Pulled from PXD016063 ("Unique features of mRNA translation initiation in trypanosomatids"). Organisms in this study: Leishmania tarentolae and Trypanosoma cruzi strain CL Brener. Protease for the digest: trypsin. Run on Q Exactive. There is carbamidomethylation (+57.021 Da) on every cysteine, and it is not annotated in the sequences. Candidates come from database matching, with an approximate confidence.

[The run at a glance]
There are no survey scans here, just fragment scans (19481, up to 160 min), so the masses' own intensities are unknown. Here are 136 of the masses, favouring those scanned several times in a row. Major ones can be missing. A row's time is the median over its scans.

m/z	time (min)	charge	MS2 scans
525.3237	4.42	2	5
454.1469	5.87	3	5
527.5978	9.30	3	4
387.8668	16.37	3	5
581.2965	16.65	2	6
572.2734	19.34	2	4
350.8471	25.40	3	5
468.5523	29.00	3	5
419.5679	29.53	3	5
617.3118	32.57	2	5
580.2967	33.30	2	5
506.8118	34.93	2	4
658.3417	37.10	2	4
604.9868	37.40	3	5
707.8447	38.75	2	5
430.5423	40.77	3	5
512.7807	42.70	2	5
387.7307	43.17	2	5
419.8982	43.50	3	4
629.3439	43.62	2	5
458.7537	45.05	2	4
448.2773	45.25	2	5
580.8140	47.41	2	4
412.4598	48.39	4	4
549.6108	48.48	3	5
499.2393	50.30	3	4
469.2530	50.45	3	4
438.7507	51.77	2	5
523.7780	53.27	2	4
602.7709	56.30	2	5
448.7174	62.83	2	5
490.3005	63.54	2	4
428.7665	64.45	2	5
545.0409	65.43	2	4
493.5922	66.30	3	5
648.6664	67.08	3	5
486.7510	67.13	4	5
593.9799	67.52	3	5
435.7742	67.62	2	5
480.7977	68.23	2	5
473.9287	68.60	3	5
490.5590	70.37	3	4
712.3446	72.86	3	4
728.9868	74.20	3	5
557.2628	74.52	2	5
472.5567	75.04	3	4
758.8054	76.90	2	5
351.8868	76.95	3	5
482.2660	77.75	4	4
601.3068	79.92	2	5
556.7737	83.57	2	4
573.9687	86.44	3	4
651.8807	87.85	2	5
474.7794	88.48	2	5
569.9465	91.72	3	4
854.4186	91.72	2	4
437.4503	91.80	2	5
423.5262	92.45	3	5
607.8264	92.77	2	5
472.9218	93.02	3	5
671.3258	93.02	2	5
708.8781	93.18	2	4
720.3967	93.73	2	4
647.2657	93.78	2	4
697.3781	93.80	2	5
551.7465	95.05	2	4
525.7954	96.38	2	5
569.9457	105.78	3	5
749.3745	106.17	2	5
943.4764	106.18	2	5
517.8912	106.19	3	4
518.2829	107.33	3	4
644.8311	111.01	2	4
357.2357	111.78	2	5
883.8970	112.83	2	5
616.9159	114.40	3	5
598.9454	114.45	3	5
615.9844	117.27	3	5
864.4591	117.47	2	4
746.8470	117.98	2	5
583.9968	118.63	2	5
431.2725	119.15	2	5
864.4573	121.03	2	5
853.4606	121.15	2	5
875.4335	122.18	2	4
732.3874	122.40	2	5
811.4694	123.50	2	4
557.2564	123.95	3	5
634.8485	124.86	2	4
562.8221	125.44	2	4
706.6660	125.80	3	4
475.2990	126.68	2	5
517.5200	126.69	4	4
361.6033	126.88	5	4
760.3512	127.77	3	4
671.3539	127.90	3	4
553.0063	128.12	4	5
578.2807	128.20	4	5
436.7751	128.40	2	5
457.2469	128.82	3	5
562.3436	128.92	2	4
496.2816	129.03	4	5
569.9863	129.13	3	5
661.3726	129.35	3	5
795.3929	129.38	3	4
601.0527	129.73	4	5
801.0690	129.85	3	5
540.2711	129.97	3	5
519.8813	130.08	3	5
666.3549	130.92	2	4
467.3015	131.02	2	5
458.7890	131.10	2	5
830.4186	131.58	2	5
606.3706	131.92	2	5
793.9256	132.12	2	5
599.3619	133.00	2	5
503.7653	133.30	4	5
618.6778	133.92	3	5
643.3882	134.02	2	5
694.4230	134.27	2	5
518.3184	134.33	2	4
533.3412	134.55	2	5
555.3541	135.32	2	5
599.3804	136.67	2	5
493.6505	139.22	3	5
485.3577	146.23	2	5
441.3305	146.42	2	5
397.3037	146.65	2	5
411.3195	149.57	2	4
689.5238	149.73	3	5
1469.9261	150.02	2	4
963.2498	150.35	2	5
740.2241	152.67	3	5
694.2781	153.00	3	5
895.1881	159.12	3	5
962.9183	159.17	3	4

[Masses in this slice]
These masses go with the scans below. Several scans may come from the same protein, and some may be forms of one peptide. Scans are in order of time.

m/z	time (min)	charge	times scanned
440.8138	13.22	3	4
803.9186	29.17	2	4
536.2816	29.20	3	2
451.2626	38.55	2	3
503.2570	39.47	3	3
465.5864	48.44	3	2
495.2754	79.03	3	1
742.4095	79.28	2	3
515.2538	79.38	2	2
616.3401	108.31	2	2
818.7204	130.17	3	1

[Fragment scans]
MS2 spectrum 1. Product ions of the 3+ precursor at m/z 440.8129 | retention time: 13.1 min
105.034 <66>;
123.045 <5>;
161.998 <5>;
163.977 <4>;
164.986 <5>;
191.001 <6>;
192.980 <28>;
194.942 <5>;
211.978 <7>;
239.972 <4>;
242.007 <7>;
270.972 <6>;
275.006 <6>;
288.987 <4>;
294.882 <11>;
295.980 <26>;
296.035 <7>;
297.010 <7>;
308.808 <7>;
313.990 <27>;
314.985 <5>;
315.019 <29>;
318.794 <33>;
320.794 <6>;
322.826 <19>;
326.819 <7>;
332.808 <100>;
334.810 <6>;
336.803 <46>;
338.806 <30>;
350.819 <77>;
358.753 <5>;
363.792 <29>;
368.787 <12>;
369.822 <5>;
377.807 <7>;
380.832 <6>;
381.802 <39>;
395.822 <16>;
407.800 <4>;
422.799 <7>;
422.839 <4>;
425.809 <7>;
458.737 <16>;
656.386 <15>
Peak identities: nothing assigned
Peptide: no reliable match

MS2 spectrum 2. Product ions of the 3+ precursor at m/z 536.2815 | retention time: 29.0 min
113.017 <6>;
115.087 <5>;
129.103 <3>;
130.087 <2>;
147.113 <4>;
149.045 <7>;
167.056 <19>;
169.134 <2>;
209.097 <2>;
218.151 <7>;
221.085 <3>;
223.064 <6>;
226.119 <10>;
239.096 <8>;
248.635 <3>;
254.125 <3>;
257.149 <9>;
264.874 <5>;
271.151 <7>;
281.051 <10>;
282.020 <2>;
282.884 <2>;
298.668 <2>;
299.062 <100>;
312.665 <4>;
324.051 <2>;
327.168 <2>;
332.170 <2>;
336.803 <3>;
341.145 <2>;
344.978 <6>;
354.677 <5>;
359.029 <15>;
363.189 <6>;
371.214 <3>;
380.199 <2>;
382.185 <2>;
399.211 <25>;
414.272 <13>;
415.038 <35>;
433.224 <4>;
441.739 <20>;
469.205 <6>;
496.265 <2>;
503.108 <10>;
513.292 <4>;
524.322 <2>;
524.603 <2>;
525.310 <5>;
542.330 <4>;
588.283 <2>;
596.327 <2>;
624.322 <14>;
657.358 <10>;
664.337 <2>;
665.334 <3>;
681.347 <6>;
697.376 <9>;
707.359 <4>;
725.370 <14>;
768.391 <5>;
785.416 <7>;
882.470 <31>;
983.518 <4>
Peak identities: 147.11 (y1), 218.15 (y2), 414.27 (y4), 542.33 (y5), 657.36 (y6), 785.42 (y7), 882.47 (y8), 441.74 (y8 2+), 983.52 (y9), 271.15 (b2), 399.21 (b3), 496.27 (b4), 248.64 (b4 2+), 624.32 (b5), 312.67 (b5 2+), 725.37 (b6), 363.19 (b6 2+), 129.10 (y1-H2O), 130.09 (y1-NH3), 525.31 (y5-NH3), 768.39 (y7-NH3), 433.22 (y8-NH3 2+), 254.13 (b2-NH3), 382.19 (b3-NH3), 707.36 (b6-H2O), 354.68 (b6-NH3 2+), 588.28 (b10-H2O 2+), 371.21 (a3), 596.33 (a5), 697.38 (a6), 327.17 (int(PQT)), 341.15 (int(PQD)), 469.21 (int(PQDQ))
Peptide: NRQPQTPQDQPVAK - very strong, 99%
Protein: LA RNA binding protein, putative (Tc00.1047053511367.60, Q4DYI6, Trypanosoma cruzi)

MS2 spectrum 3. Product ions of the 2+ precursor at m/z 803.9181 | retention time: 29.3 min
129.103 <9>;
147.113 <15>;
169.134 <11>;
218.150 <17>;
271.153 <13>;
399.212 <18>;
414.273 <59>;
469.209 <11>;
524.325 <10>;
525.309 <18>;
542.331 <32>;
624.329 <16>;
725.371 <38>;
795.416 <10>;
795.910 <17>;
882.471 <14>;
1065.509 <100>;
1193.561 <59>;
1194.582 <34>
The same neutral mass as scan 2, at another charge and at about the same time. Recurring here: that scan's b3, b5, b6, y1, y2, y4, y5 and y8.
Peak identities: 147.11 (y1), 218.15 (y2), 414.27 (y4), 542.33 (y5), 882.47 (y8), 271.15 (b2), 399.21 (b3), 624.33 (b5), 725.37 (b6), 1065.51 (b9), 1193.56 (b10), 129.10 (y1-H2O), 525.31 (y5-NH3), 469.21 (int(PQDQ))
Peptide: NRQPQTPQDQPVAK - very strong, 99%
Protein: LA RNA binding protein, putative (Tc00.1047053511367.60, Q4DYI6, Trypanosoma cruzi)

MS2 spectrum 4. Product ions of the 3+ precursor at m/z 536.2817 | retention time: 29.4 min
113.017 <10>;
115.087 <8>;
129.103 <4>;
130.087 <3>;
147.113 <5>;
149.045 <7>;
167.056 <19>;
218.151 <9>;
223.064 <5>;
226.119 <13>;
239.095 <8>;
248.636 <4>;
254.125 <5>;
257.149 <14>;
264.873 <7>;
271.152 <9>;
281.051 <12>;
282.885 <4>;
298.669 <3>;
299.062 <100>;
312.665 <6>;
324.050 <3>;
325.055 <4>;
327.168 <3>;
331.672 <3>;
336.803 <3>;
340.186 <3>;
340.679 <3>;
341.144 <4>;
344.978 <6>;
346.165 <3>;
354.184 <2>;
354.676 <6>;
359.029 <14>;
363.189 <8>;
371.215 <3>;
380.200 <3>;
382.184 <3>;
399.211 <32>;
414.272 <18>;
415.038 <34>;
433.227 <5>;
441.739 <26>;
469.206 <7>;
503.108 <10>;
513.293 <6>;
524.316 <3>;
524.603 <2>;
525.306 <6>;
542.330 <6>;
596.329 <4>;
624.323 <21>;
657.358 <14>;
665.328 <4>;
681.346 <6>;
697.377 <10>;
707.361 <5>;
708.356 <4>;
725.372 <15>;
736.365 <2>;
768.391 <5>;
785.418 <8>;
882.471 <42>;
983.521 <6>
The same precursor as scan 2 and at about the same time. Shared peaks include scan 2's y2, y4, y5, y6, y7, y8, y8 2+ and y9.
Peak identities: 147.11 (y1), 218.15 (y2), 414.27 (y4), 542.33 (y5), 657.36 (y6), 785.42 (y7), 882.47 (y8), 441.74 (y8 2+), 983.52 (y9), 271.15 (b2), 399.21 (b3), 248.64 (b4 2+), 624.32 (b5), 312.67 (b5 2+), 725.37 (b6), 363.19 (b6 2+), 129.10 (y1-H2O), 130.09 (y1-NH3), 525.31 (y5-NH3), 768.39 (y7-NH3), 433.23 (y8-NH3 2+), 254.13 (b2-NH3), 382.18 (b3-NH3), 707.36 (b6-H2O), 354.18 (b6-H2O 2+), 354.68 (b6-NH3 2+), 371.22 (a3), 596.33 (a5), 697.38 (a6), 226.12 (int(QP)), 327.17 (int(PQT)), 341.14 (int(PQD)), 469.21 (int(PQDQ)), 665.33 (int(PQDQPV))
Peptide: NRQPQTPQDQPVAK - very strong, 99%
Protein: LA RNA binding protein, putative (Tc00.1047053511367.60, Q4DYI6, Trypanosoma cruzi)

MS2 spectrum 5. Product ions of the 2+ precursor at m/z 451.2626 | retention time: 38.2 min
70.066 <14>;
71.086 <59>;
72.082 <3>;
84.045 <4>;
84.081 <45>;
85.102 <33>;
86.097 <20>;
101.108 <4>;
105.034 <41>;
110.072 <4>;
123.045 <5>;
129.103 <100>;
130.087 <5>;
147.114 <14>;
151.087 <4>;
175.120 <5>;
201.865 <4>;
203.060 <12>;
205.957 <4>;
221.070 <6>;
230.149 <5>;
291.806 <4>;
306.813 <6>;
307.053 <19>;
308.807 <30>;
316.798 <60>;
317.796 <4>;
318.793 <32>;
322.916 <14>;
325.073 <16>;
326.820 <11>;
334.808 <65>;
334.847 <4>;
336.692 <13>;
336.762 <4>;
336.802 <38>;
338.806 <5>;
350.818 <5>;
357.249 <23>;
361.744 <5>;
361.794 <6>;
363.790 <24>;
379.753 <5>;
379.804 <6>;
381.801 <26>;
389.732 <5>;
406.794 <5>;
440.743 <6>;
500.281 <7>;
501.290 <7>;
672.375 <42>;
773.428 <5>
Peak identities: 147.11 (y1), 357.25 (y3), 672.38 (y6), 336.69 (y6 2+), 773.43 (y7), 230.15 (b2), 129.10 (y1-H2O), 130.09 (y1-NH3), 101.11 (a1), 70.07 (immonium P), 84.08 (immonium K-NH3), 86.10 (immonium L/I)
Peptide: KTPSMPLK - strong, 95%
Protein: LA RNA binding protein, putative (Tc00.1047053511367.60, Q4DYI6, Trypanosoma cruzi)

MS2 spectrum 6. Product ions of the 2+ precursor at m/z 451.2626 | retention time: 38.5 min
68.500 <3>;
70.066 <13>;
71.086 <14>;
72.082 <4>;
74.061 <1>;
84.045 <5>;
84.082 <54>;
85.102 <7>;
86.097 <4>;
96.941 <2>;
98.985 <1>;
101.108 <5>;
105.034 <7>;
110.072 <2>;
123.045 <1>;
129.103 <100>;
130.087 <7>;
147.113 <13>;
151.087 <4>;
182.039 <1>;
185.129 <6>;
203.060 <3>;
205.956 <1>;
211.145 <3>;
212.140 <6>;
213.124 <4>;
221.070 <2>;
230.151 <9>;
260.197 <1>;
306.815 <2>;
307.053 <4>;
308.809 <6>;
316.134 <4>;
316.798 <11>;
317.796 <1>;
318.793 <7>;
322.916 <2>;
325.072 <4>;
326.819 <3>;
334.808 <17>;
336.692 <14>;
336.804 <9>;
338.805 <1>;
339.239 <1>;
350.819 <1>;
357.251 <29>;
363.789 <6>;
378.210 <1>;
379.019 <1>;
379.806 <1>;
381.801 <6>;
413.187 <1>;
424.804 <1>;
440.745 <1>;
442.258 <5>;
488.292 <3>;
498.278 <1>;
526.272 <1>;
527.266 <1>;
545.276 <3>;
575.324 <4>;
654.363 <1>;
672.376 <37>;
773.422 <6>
Same precursor as scan 5 and at about the same time. The peaks in common include that scan's b2, y1, y3, y6, y6 2+ and y7.
Peak identities: 147.11 (y1), 260.20 (y2), 357.25 (y3), 488.29 (y4), 575.32 (y5), 672.38 (y6), 336.69 (y6 2+), 773.42 (y7), 230.15 (b2), 545.28 (b5), 378.21 (b7 2+), 129.10 (y1-H2O), 130.09 (y1-NH3), 339.24 (y3-H2O), 654.36 (y6-H2O), 212.14 (b2-H2O), 213.12 (b2-NH3), 527.27 (b5-H2O), 101.11 (a1), 442.26 (prec-H2O 2+), 316.13 (int(PSM)), 413.19 (int(PSMP)), 526.27 (int(PSMPL)), 70.07 (immonium P), 74.06 (immonium T), 84.08 (immonium K-NH3), 86.10 (immonium L/I)
Peptide: KTPSMPLK - very strong, 99%
Protein: LA RNA binding protein, putative (Tc00.1047053511367.60, Q4DYI6, Trypanosoma cruzi)

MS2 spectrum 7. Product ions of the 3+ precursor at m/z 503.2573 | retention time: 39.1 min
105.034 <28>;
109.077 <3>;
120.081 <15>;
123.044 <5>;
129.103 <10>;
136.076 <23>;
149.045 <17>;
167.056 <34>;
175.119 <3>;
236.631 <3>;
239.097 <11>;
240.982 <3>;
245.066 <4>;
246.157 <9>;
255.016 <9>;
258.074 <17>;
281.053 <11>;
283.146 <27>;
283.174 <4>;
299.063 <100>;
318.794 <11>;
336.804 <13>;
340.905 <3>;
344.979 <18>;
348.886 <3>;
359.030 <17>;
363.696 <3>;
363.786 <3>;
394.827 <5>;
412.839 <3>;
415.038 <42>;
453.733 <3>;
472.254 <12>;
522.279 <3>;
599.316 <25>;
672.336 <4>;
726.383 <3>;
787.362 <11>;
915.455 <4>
Peak identities: 175.12 (y1), 246.16 (y2), 472.25 (y4), 236.63 (y4 2+), 672.34 (y6), 787.36 (y7), 915.46 (y8), 522.28 (y9 2+), 599.32 (y11 2+), 283.15 (a2), 120.08 (immonium F), 136.08 (immonium Y)
Peptide: YFPGKKDAEPEAR - very strong, 99%
Protein: LA RNA binding protein, putative (Tc00.1047053511367.60, Q4DYI6, Trypanosoma cruzi)

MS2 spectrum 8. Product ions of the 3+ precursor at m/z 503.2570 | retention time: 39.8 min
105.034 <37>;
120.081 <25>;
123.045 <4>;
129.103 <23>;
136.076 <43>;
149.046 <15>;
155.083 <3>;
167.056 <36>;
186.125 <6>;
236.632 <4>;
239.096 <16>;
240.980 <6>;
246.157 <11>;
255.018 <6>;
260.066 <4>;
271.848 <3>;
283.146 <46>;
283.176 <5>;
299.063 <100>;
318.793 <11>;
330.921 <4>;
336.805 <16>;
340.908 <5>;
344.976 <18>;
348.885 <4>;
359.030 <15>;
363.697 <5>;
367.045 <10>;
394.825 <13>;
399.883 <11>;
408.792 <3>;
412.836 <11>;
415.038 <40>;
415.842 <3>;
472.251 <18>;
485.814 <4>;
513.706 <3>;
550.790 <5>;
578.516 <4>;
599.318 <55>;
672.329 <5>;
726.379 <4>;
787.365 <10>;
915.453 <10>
The same precursor as scan 7. Shared peaks include that scan's y2, y4, y4 2+, y6, y7, y8 and y11 2+.
Peak identities: 246.16 (y2), 472.25 (y4), 236.63 (y4 2+), 672.33 (y6), 787.37 (y7), 915.45 (y8), 550.79 (y10 2+), 599.32 (y11 2+), 399.88 (y11 3+), 283.15 (a2), 283.18 (int(PGK)), 120.08 (immonium F), 136.08 (immonium Y)
Peptide: YFPGKKDAEPEAR - very strong, 99%
Protein: LA RNA binding protein, putative (Tc00.1047053511367.60, Q4DYI6, Trypanosoma cruzi)

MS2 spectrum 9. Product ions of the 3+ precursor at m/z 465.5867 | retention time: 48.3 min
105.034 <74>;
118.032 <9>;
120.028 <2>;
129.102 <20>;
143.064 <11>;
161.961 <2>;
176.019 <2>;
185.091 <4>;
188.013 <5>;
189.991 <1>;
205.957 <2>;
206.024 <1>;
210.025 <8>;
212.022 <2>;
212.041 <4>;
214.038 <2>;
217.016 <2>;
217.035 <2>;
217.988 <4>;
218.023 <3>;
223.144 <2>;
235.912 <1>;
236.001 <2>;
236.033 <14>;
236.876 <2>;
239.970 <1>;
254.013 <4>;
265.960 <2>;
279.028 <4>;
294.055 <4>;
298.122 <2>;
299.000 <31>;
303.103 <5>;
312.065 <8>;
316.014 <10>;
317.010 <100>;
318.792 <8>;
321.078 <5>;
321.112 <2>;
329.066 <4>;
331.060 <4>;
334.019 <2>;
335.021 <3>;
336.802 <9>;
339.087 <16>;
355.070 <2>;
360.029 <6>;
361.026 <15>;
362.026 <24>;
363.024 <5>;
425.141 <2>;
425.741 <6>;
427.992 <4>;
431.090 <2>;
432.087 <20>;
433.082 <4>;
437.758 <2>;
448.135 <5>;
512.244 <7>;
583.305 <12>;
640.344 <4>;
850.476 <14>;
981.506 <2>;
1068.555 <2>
Against scan 5, this peptide measures about 493.23 Da heavier. Moved by the same mass, divided by the ion's charge: that scan's y1 to 640.34 (y5 here), y3 to 850.48 (y7 here), y6 2+ to 583.31 (y10 2+ here).
Peak identities: 512.24 (y4), 640.34 (y5), 850.48 (y7), 425.74 (y7 2+), 981.51 (y8), 1068.56 (y9), 583.31 (y10 2+)
Peptide: KTPSMPLKSSYR - strong, 90%
Protein: LA RNA binding protein, putative (Tc00.1047053511367.60, Q4DYI6, Trypanosoma cruzi)

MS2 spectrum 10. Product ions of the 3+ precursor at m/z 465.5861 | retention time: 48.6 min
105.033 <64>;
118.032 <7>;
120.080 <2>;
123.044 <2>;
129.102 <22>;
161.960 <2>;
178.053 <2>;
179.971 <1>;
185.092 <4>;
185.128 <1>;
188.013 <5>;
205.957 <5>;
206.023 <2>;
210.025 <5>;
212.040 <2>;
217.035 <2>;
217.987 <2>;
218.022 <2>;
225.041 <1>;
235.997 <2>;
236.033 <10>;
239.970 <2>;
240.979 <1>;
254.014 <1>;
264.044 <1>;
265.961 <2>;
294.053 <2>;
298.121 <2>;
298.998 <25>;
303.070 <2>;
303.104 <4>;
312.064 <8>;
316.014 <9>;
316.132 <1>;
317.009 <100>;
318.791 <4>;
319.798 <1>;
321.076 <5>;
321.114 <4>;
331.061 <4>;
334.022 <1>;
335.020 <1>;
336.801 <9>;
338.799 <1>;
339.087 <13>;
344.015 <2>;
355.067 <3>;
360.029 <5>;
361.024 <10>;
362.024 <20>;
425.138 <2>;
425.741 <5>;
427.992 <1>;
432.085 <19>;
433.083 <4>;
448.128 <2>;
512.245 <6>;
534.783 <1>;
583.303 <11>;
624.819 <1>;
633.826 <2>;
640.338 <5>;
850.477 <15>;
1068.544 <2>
The same precursor as scan 9 and at about the same time. Recurring here: that scan's y4, y5, y7, y7 2+, y9 and y10 2+.
Peak identities: 512.25 (y4), 640.34 (y5), 850.48 (y7), 425.74 (y7 2+), 1068.54 (y9), 583.30 (y10 2+), 633.83 (y11 2+), 624.82 (y11-H2O 2+)
Peptide: KTPSMPLKSSYR - strong, 90%
Protein: LA RNA binding protein, putative (Tc00.1047053511367.60, Q4DYI6, Trypanosoma cruzi)

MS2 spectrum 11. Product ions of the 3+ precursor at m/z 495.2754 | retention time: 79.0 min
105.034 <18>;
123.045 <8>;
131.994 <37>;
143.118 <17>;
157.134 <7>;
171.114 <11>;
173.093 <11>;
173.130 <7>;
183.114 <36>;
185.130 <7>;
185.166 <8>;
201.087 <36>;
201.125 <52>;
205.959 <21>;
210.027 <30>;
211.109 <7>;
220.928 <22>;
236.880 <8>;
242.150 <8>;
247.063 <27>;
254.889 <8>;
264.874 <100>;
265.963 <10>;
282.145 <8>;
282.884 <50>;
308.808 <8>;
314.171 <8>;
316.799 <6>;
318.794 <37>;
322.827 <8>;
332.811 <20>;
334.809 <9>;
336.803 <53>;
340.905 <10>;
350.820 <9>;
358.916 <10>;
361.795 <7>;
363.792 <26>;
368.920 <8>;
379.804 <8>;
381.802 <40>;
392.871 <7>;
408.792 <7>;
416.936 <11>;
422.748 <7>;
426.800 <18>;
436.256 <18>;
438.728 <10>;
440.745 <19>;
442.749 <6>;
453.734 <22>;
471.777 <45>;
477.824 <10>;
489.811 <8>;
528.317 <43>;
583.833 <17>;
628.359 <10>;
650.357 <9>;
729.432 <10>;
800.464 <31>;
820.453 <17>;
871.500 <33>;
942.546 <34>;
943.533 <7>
Peak identities: 729.43 (y6), 800.46 (y7), 871.50 (y8), 436.26 (y8 2+), 942.55 (y9), 471.78 (y9 2+), 528.32 (y10 2+), 628.36 (y12 2+), 173.09 (y3-H2O 2+), 583.83 (y11-H2O 2+), 211.11 (b2-H2O), 282.15 (b3-H2O), 201.13 (a2), 314.17 (int(AEL))
Peptide: EVAELAAAIRPSEK - strong, 90%
Protein: LA RNA binding protein, putative (Tc00.1047053511367.60, Q4DYI6, Trypanosoma cruzi)

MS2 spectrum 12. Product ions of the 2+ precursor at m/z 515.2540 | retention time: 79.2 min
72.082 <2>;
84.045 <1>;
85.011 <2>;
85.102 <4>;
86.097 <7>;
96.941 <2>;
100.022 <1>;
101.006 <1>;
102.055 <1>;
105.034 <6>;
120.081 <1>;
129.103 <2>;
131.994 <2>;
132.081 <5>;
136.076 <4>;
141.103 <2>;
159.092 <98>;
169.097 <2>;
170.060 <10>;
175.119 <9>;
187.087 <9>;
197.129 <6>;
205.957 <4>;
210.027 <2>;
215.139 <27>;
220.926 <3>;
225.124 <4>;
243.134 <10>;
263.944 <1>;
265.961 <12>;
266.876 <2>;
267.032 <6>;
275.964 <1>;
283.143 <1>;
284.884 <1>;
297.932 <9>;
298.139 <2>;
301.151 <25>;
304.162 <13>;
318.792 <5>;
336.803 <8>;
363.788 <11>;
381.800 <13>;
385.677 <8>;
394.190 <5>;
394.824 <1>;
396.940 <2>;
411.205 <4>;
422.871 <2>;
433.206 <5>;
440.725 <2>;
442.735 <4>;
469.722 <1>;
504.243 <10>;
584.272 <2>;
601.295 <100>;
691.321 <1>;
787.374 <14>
Peak identities: 175.12 (y1), 304.16 (y2), 433.21 (y3), 504.24 (y4), 601.30 (y5), 301.15 (y5 2+), 787.37 (y6), 394.19 (y6 2+), 243.13 (b2), 584.27 (y5-NH3), 385.68 (y6-NH3 2+), 225.12 (b2-H2O), 411.21 (b3-H2O), 102.06 (a1), 215.14 (a2), 141.10 (int(PA-CO)), 169.10 (int(PA)), 298.14 (int(PAE)), 84.05 (immonium E-H2O), 86.10 (immonium L/I), 159.09 (immonium W)
Peptide: ELWPAEER - very strong, 99%
Protein: LA RNA binding protein, putative (Tc00.1047053511367.60, Q4DYI6, Trypanosoma cruzi)

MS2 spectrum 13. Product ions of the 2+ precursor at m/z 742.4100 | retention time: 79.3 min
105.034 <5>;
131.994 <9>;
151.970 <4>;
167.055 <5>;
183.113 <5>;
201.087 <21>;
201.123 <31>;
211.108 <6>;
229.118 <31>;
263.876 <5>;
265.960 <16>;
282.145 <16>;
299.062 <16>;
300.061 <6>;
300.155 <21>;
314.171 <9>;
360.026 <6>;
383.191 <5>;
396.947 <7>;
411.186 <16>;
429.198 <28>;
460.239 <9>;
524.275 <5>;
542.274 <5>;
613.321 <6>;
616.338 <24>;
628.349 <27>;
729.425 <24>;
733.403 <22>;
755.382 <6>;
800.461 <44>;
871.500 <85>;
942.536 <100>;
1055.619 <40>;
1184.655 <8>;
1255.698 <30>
Same neutral mass as scan 11, at another charge and at about the same time. The peaks in common include scan 11's y6, y7, y8, y9 and y12 2+.
Peak identities: 460.24 (y4), 616.34 (y5), 729.43 (y6), 800.46 (y7), 871.50 (y8), 942.54 (y9), 1055.62 (y10), 1184.66 (y11), 1255.70 (y12), 628.35 (y12 2+), 229.12 (b2), 300.16 (b3), 429.20 (b4), 613.32 (b6), 211.11 (b2-H2O), 282.15 (b3-H2O), 411.19 (b4-H2O), 524.28 (b5-H2O), 201.12 (a2), 733.40 (prec-H2O 2+), 201.09 (int(AE)), 314.17 (int(AEL))
Peptide: EVAELAAAIRPSEK - very strong, 99%
Protein: LA RNA binding protein, putative (Tc00.1047053511367.60, Q4DYI6, Trypanosoma cruzi)

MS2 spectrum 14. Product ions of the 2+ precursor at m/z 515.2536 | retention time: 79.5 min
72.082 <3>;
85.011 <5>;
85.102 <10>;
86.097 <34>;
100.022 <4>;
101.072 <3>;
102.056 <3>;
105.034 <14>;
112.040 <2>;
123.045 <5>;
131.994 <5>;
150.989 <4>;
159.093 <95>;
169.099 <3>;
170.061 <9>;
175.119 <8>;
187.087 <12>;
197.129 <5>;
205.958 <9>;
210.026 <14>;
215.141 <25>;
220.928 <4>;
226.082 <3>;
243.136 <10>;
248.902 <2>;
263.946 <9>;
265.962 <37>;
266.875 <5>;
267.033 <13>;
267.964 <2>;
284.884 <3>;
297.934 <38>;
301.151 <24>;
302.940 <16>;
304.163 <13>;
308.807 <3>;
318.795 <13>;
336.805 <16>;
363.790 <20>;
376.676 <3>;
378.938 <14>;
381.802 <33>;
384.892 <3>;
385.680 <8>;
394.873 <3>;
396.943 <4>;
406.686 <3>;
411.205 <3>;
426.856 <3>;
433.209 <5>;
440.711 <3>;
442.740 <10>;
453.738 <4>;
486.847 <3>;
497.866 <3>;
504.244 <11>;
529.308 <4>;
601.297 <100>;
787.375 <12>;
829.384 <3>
Same precursor as scan 12 and at about the same time. Recurring here: scan 12's b2, y1, y2, y3, y4, y5, y5 2+ and y6.
Peak identities: 175.12 (y1), 304.16 (y2), 433.21 (y3), 504.24 (y4), 601.30 (y5), 301.15 (y5 2+), 787.38 (y6), 243.14 (b2), 385.68 (y6-NH3 2+), 411.21 (b3-H2O), 102.06 (a1), 215.14 (a2), 169.10 (int(PA)), 86.10 (immonium L/I), 159.09 (immonium W)
Peptide: ELWPAEER - very strong, 99%
Protein: LA RNA binding protein, putative (Tc00.1047053511367.60, Q4DYI6, Trypanosoma cruzi)

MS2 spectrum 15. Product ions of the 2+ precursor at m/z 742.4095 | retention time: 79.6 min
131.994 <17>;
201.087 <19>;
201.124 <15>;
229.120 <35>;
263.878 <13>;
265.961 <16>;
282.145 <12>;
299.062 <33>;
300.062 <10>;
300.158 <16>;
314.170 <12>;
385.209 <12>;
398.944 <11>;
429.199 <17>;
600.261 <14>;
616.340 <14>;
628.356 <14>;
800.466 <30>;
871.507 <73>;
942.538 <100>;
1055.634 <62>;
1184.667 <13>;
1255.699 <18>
Same neutral mass as scan 11, at another charge. Recurring here: that scan's y7, y8, y9 and y12 2+.
Peak identities: 616.34 (y5), 800.47 (y7), 871.51 (y8), 942.54 (y9), 1055.63 (y10), 1184.67 (y11), 1255.70 (y12), 628.36 (y12 2+), 229.12 (b2), 300.16 (b3), 429.20 (b4), 282.15 (b3-H2O), 201.12 (a2), 201.09 (int(AE)), 314.17 (int(AEL)), 385.21 (int(AELA))
Peptide: EVAELAAAIRPSEK - very strong, 99%
Protein: LA RNA binding protein, putative (Tc00.1047053511367.60, Q4DYI6, Trypanosoma cruzi)

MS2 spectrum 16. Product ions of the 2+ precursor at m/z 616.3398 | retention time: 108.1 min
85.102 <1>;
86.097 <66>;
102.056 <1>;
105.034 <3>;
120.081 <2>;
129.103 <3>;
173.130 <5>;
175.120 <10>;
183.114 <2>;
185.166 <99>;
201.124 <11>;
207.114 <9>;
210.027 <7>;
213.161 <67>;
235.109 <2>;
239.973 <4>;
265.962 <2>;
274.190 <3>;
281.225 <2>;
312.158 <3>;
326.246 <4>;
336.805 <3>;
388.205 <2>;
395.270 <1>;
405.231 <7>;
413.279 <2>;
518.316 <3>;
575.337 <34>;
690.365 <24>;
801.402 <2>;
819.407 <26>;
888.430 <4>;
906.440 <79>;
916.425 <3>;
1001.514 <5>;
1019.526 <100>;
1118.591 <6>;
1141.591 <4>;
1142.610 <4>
Peak identities: 175.12 (y1), 274.19 (y2), 405.23 (y3), 518.32 (y4), 575.34 (y5), 690.37 (y6), 819.41 (y7), 906.44 (y8), 1019.53 (y9), 1118.59 (y10), 213.16 (b2), 326.25 (b3), 413.28 (b4), 388.21 (y3-NH3), 801.40 (y7-H2O), 888.43 (y8-H2O), 1001.51 (y9-H2O), 395.27 (b4-H2O), 185.17 (a2), 173.13 (int(LS-CO)), 183.11 (int(LS-H2O)), 201.12 (int(LS)), 86.10 (immonium L/I), 102.06 (immonium E)
Peptide: LVLSEDGLMVR - very strong, 99%
Protein: LA RNA binding protein, putative (Tc00.1047053511367.60, Q4DYI6, Trypanosoma cruzi)

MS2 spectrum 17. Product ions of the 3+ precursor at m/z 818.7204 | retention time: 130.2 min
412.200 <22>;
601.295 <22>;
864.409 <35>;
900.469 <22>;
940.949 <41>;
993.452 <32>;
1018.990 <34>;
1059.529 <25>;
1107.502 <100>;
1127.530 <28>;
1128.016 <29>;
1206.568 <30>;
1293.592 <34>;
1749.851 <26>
Peak identities: 601.30 (y5), 900.47 (y7), 1749.85 (y15), 940.95 (y16 2+), 1018.99 (y18 2+), 1127.53 (y20 2+)
Peptide: VTGCGVMEGYSGVKELWPAEER - strong, 90%
Protein: LA RNA binding protein, putative (Tc00.1047053511367.60, Q4DYI6, Trypanosoma cruzi)
Likely interfering peptide: VGWSVNEGMQLMER (2+, m/z 818.39): 864.41 (y7), 993.45 (y8), 1107.50 (y9), 1206.57 (y10), 1293.59 (y11)

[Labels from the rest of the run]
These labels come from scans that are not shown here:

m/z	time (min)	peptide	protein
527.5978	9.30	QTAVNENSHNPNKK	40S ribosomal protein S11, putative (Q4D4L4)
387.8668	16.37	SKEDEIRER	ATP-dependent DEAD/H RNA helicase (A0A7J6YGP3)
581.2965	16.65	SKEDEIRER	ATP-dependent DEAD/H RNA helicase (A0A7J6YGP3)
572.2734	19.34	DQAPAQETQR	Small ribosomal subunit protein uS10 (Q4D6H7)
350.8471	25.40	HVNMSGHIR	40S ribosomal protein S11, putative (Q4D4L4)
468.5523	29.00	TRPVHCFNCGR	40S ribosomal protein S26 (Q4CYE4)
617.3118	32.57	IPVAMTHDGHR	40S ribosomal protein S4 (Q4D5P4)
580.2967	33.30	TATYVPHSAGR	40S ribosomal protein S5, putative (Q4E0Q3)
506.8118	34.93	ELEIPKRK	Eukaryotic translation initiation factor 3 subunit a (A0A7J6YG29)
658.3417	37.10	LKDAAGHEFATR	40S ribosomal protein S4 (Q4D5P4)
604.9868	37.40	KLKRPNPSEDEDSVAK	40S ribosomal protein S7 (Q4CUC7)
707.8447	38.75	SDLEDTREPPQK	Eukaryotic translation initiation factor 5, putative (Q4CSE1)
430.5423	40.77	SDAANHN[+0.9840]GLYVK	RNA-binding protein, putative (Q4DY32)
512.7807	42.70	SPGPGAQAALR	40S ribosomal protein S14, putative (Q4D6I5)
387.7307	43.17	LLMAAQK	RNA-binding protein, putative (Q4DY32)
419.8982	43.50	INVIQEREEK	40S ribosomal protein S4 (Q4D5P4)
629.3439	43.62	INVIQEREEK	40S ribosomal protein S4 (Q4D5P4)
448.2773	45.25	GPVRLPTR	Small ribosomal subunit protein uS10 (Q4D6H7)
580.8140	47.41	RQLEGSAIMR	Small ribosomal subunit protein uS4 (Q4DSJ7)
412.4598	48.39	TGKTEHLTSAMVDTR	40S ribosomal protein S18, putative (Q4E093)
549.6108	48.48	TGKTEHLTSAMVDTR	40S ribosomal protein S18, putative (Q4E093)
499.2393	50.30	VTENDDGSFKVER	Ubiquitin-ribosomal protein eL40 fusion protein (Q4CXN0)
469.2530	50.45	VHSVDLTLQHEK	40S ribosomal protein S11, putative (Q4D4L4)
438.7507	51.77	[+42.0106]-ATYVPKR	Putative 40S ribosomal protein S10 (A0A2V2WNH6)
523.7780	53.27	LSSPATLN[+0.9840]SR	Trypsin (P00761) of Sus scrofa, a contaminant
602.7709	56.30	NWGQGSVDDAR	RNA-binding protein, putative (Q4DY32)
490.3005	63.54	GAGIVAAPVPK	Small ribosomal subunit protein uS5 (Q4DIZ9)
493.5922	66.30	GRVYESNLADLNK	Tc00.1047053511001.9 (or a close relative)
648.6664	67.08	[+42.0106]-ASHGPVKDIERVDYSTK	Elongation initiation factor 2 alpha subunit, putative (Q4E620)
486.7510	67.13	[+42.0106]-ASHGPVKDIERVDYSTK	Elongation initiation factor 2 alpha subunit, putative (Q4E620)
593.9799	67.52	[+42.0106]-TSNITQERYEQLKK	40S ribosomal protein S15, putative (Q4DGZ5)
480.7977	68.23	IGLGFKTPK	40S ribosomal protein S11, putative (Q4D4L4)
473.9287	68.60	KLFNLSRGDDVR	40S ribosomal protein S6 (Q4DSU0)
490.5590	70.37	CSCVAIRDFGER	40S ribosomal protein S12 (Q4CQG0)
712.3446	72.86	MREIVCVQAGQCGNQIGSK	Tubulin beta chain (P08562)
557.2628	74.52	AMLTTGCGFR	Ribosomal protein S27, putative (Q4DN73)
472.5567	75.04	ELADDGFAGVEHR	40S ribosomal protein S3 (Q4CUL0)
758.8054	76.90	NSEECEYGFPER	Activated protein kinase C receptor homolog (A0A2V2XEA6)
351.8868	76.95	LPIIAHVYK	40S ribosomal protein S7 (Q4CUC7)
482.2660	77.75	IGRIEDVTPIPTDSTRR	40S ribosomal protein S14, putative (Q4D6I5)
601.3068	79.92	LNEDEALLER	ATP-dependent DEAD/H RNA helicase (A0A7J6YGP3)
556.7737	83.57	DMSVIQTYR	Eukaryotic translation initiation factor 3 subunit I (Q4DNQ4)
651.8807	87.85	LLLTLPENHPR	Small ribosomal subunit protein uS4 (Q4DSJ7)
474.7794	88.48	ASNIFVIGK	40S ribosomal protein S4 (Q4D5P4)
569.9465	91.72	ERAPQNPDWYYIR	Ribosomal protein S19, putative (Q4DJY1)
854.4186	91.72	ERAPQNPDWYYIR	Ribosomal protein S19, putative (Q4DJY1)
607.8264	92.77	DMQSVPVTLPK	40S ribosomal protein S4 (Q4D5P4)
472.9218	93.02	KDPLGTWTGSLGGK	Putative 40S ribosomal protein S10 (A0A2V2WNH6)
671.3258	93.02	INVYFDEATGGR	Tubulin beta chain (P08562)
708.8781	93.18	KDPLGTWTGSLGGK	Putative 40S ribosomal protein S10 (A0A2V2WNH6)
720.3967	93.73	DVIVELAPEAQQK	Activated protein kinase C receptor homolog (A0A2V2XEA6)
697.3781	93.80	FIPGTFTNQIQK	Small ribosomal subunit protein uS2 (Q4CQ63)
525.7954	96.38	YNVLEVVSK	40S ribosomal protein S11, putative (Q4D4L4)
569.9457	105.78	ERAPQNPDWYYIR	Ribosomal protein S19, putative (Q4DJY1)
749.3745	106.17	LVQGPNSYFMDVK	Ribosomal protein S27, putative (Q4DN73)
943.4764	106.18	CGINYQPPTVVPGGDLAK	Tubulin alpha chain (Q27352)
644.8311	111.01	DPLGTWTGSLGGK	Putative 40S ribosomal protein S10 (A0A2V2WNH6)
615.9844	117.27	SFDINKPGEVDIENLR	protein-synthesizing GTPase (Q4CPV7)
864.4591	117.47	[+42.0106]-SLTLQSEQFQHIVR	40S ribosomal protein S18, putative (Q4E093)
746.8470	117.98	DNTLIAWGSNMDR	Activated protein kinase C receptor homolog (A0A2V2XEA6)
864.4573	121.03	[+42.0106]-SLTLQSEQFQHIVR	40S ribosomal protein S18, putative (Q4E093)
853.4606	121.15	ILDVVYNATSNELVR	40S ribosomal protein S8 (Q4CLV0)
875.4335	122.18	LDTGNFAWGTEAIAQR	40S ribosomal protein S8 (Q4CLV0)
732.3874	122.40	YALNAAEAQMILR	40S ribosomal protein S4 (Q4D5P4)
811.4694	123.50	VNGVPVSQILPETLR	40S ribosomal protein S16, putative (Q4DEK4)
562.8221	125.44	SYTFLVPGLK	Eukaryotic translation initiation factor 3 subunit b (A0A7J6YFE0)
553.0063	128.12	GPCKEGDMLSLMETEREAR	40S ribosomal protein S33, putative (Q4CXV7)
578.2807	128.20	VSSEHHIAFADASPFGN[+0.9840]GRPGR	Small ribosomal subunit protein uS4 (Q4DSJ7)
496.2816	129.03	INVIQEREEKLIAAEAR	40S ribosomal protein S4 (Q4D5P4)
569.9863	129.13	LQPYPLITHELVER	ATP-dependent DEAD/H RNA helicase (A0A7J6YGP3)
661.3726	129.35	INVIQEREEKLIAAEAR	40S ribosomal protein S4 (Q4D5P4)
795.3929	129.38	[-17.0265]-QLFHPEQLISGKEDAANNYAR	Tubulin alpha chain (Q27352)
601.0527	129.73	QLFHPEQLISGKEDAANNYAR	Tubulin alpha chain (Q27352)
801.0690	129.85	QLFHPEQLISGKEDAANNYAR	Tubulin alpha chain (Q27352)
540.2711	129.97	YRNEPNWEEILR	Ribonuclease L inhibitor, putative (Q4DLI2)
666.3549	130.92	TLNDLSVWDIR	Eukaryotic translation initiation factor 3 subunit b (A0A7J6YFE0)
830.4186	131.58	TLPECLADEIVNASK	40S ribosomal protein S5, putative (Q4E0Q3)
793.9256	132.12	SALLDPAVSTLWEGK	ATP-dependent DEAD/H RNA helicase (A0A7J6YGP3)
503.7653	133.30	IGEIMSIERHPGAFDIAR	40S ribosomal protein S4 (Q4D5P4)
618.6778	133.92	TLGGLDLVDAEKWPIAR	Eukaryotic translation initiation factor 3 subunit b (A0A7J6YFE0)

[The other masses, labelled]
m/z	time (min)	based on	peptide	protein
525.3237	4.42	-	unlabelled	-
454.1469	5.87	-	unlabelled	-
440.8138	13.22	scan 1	unlabelled	-
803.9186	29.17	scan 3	NRQPQTPQDQPVAK	LA RNA binding protein, putative (Q4DYI6)
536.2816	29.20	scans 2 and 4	NRQPQTPQDQPVAK	LA RNA binding protein, putative (Q4DYI6)
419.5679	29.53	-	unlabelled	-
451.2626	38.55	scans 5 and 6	KTPSMPLK	LA RNA binding protein, putative (Q4DYI6)
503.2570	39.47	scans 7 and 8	YFPGKKDAEPEAR	LA RNA binding protein, putative (Q4DYI6)
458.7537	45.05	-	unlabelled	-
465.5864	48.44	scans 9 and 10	KTPSMPLKSSYR	LA RNA binding protein, putative (Q4DYI6)
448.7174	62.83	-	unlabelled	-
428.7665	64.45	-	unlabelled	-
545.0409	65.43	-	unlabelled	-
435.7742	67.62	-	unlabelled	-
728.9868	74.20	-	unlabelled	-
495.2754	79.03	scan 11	EVAELAAAIRPSEK	LA RNA binding protein, putative (Q4DYI6)
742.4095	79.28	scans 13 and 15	EVAELAAAIRPSEK	LA RNA binding protein, putative (Q4DYI6)
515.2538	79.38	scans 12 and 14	ELWPAEER	LA RNA binding protein, putative (Q4DYI6)
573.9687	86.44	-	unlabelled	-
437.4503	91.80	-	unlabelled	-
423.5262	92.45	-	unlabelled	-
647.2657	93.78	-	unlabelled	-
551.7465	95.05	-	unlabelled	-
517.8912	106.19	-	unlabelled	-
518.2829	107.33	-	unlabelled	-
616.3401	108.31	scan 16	LVLSEDGLMVR	LA RNA binding protein, putative (Q4DYI6)
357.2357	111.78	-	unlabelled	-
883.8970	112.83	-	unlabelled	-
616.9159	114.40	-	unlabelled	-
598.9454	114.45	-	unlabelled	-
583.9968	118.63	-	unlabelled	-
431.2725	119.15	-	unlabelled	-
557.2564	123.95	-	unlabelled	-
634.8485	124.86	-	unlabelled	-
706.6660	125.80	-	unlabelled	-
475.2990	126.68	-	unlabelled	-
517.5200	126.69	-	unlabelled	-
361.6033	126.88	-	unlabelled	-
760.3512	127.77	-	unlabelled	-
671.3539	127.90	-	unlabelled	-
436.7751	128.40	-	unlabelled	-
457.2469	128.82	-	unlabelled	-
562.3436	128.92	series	likely a PEG-type polymer or detergent, in a series 44.026 Da apart in neutral mass	-
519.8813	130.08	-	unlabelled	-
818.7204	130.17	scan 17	VTGCGVMEGYSGVKELWPAEER	LA RNA binding protein, putative (Q4DYI6)
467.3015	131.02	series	likely a PEG-type polymer or detergent, in a series 44.026 Da apart in neutral mass	-
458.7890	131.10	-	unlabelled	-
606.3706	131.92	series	likely a PEG-type polymer or detergent, in a series 44.026 Da apart in neutral mass	-
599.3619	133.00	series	likely a PEG-type polymer or detergent, in a series 44.026 Da apart in neutral mass	-
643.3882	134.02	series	likely a PEG-type polymer or detergent, in a series 44.026 Da apart in neutral mass	-
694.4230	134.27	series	likely a PEG-type polymer or detergent, in a series 44.026 Da apart in neutral mass	-
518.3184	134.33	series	likely a PEG-type polymer or detergent, in a series 44.026 Da apart in neutral mass	-
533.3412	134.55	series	likely a PEG-type polymer or detergent, in a series 44.026 Da apart in neutral mass	-
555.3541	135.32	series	likely a PEG-type polymer or detergent, in a series 44.026 Da apart in neutral mass	-
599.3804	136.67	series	likely a PEG-type polymer or detergent, in a series 44.026 Da apart in neutral mass	-
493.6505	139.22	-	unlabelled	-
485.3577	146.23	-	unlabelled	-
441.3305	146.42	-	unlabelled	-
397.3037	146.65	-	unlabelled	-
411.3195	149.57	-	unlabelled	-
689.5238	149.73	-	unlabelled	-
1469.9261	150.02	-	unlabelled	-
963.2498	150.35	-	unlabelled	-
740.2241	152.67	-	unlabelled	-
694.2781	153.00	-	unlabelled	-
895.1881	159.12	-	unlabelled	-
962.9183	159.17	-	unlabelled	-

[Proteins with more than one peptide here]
- Scans 2, 3, 4, 5, 6, 7, 8, 9, 10, 11, 12, 13, 14, 15, 16 and 17: 8 peptides of LA RNA binding protein, putative (Tc00.1047053511367.60, Q4DYI6, Trypanosoma cruzi). These scans cover residues 59-83, 130-142, 196-209 and 213-246 of its 333 residues.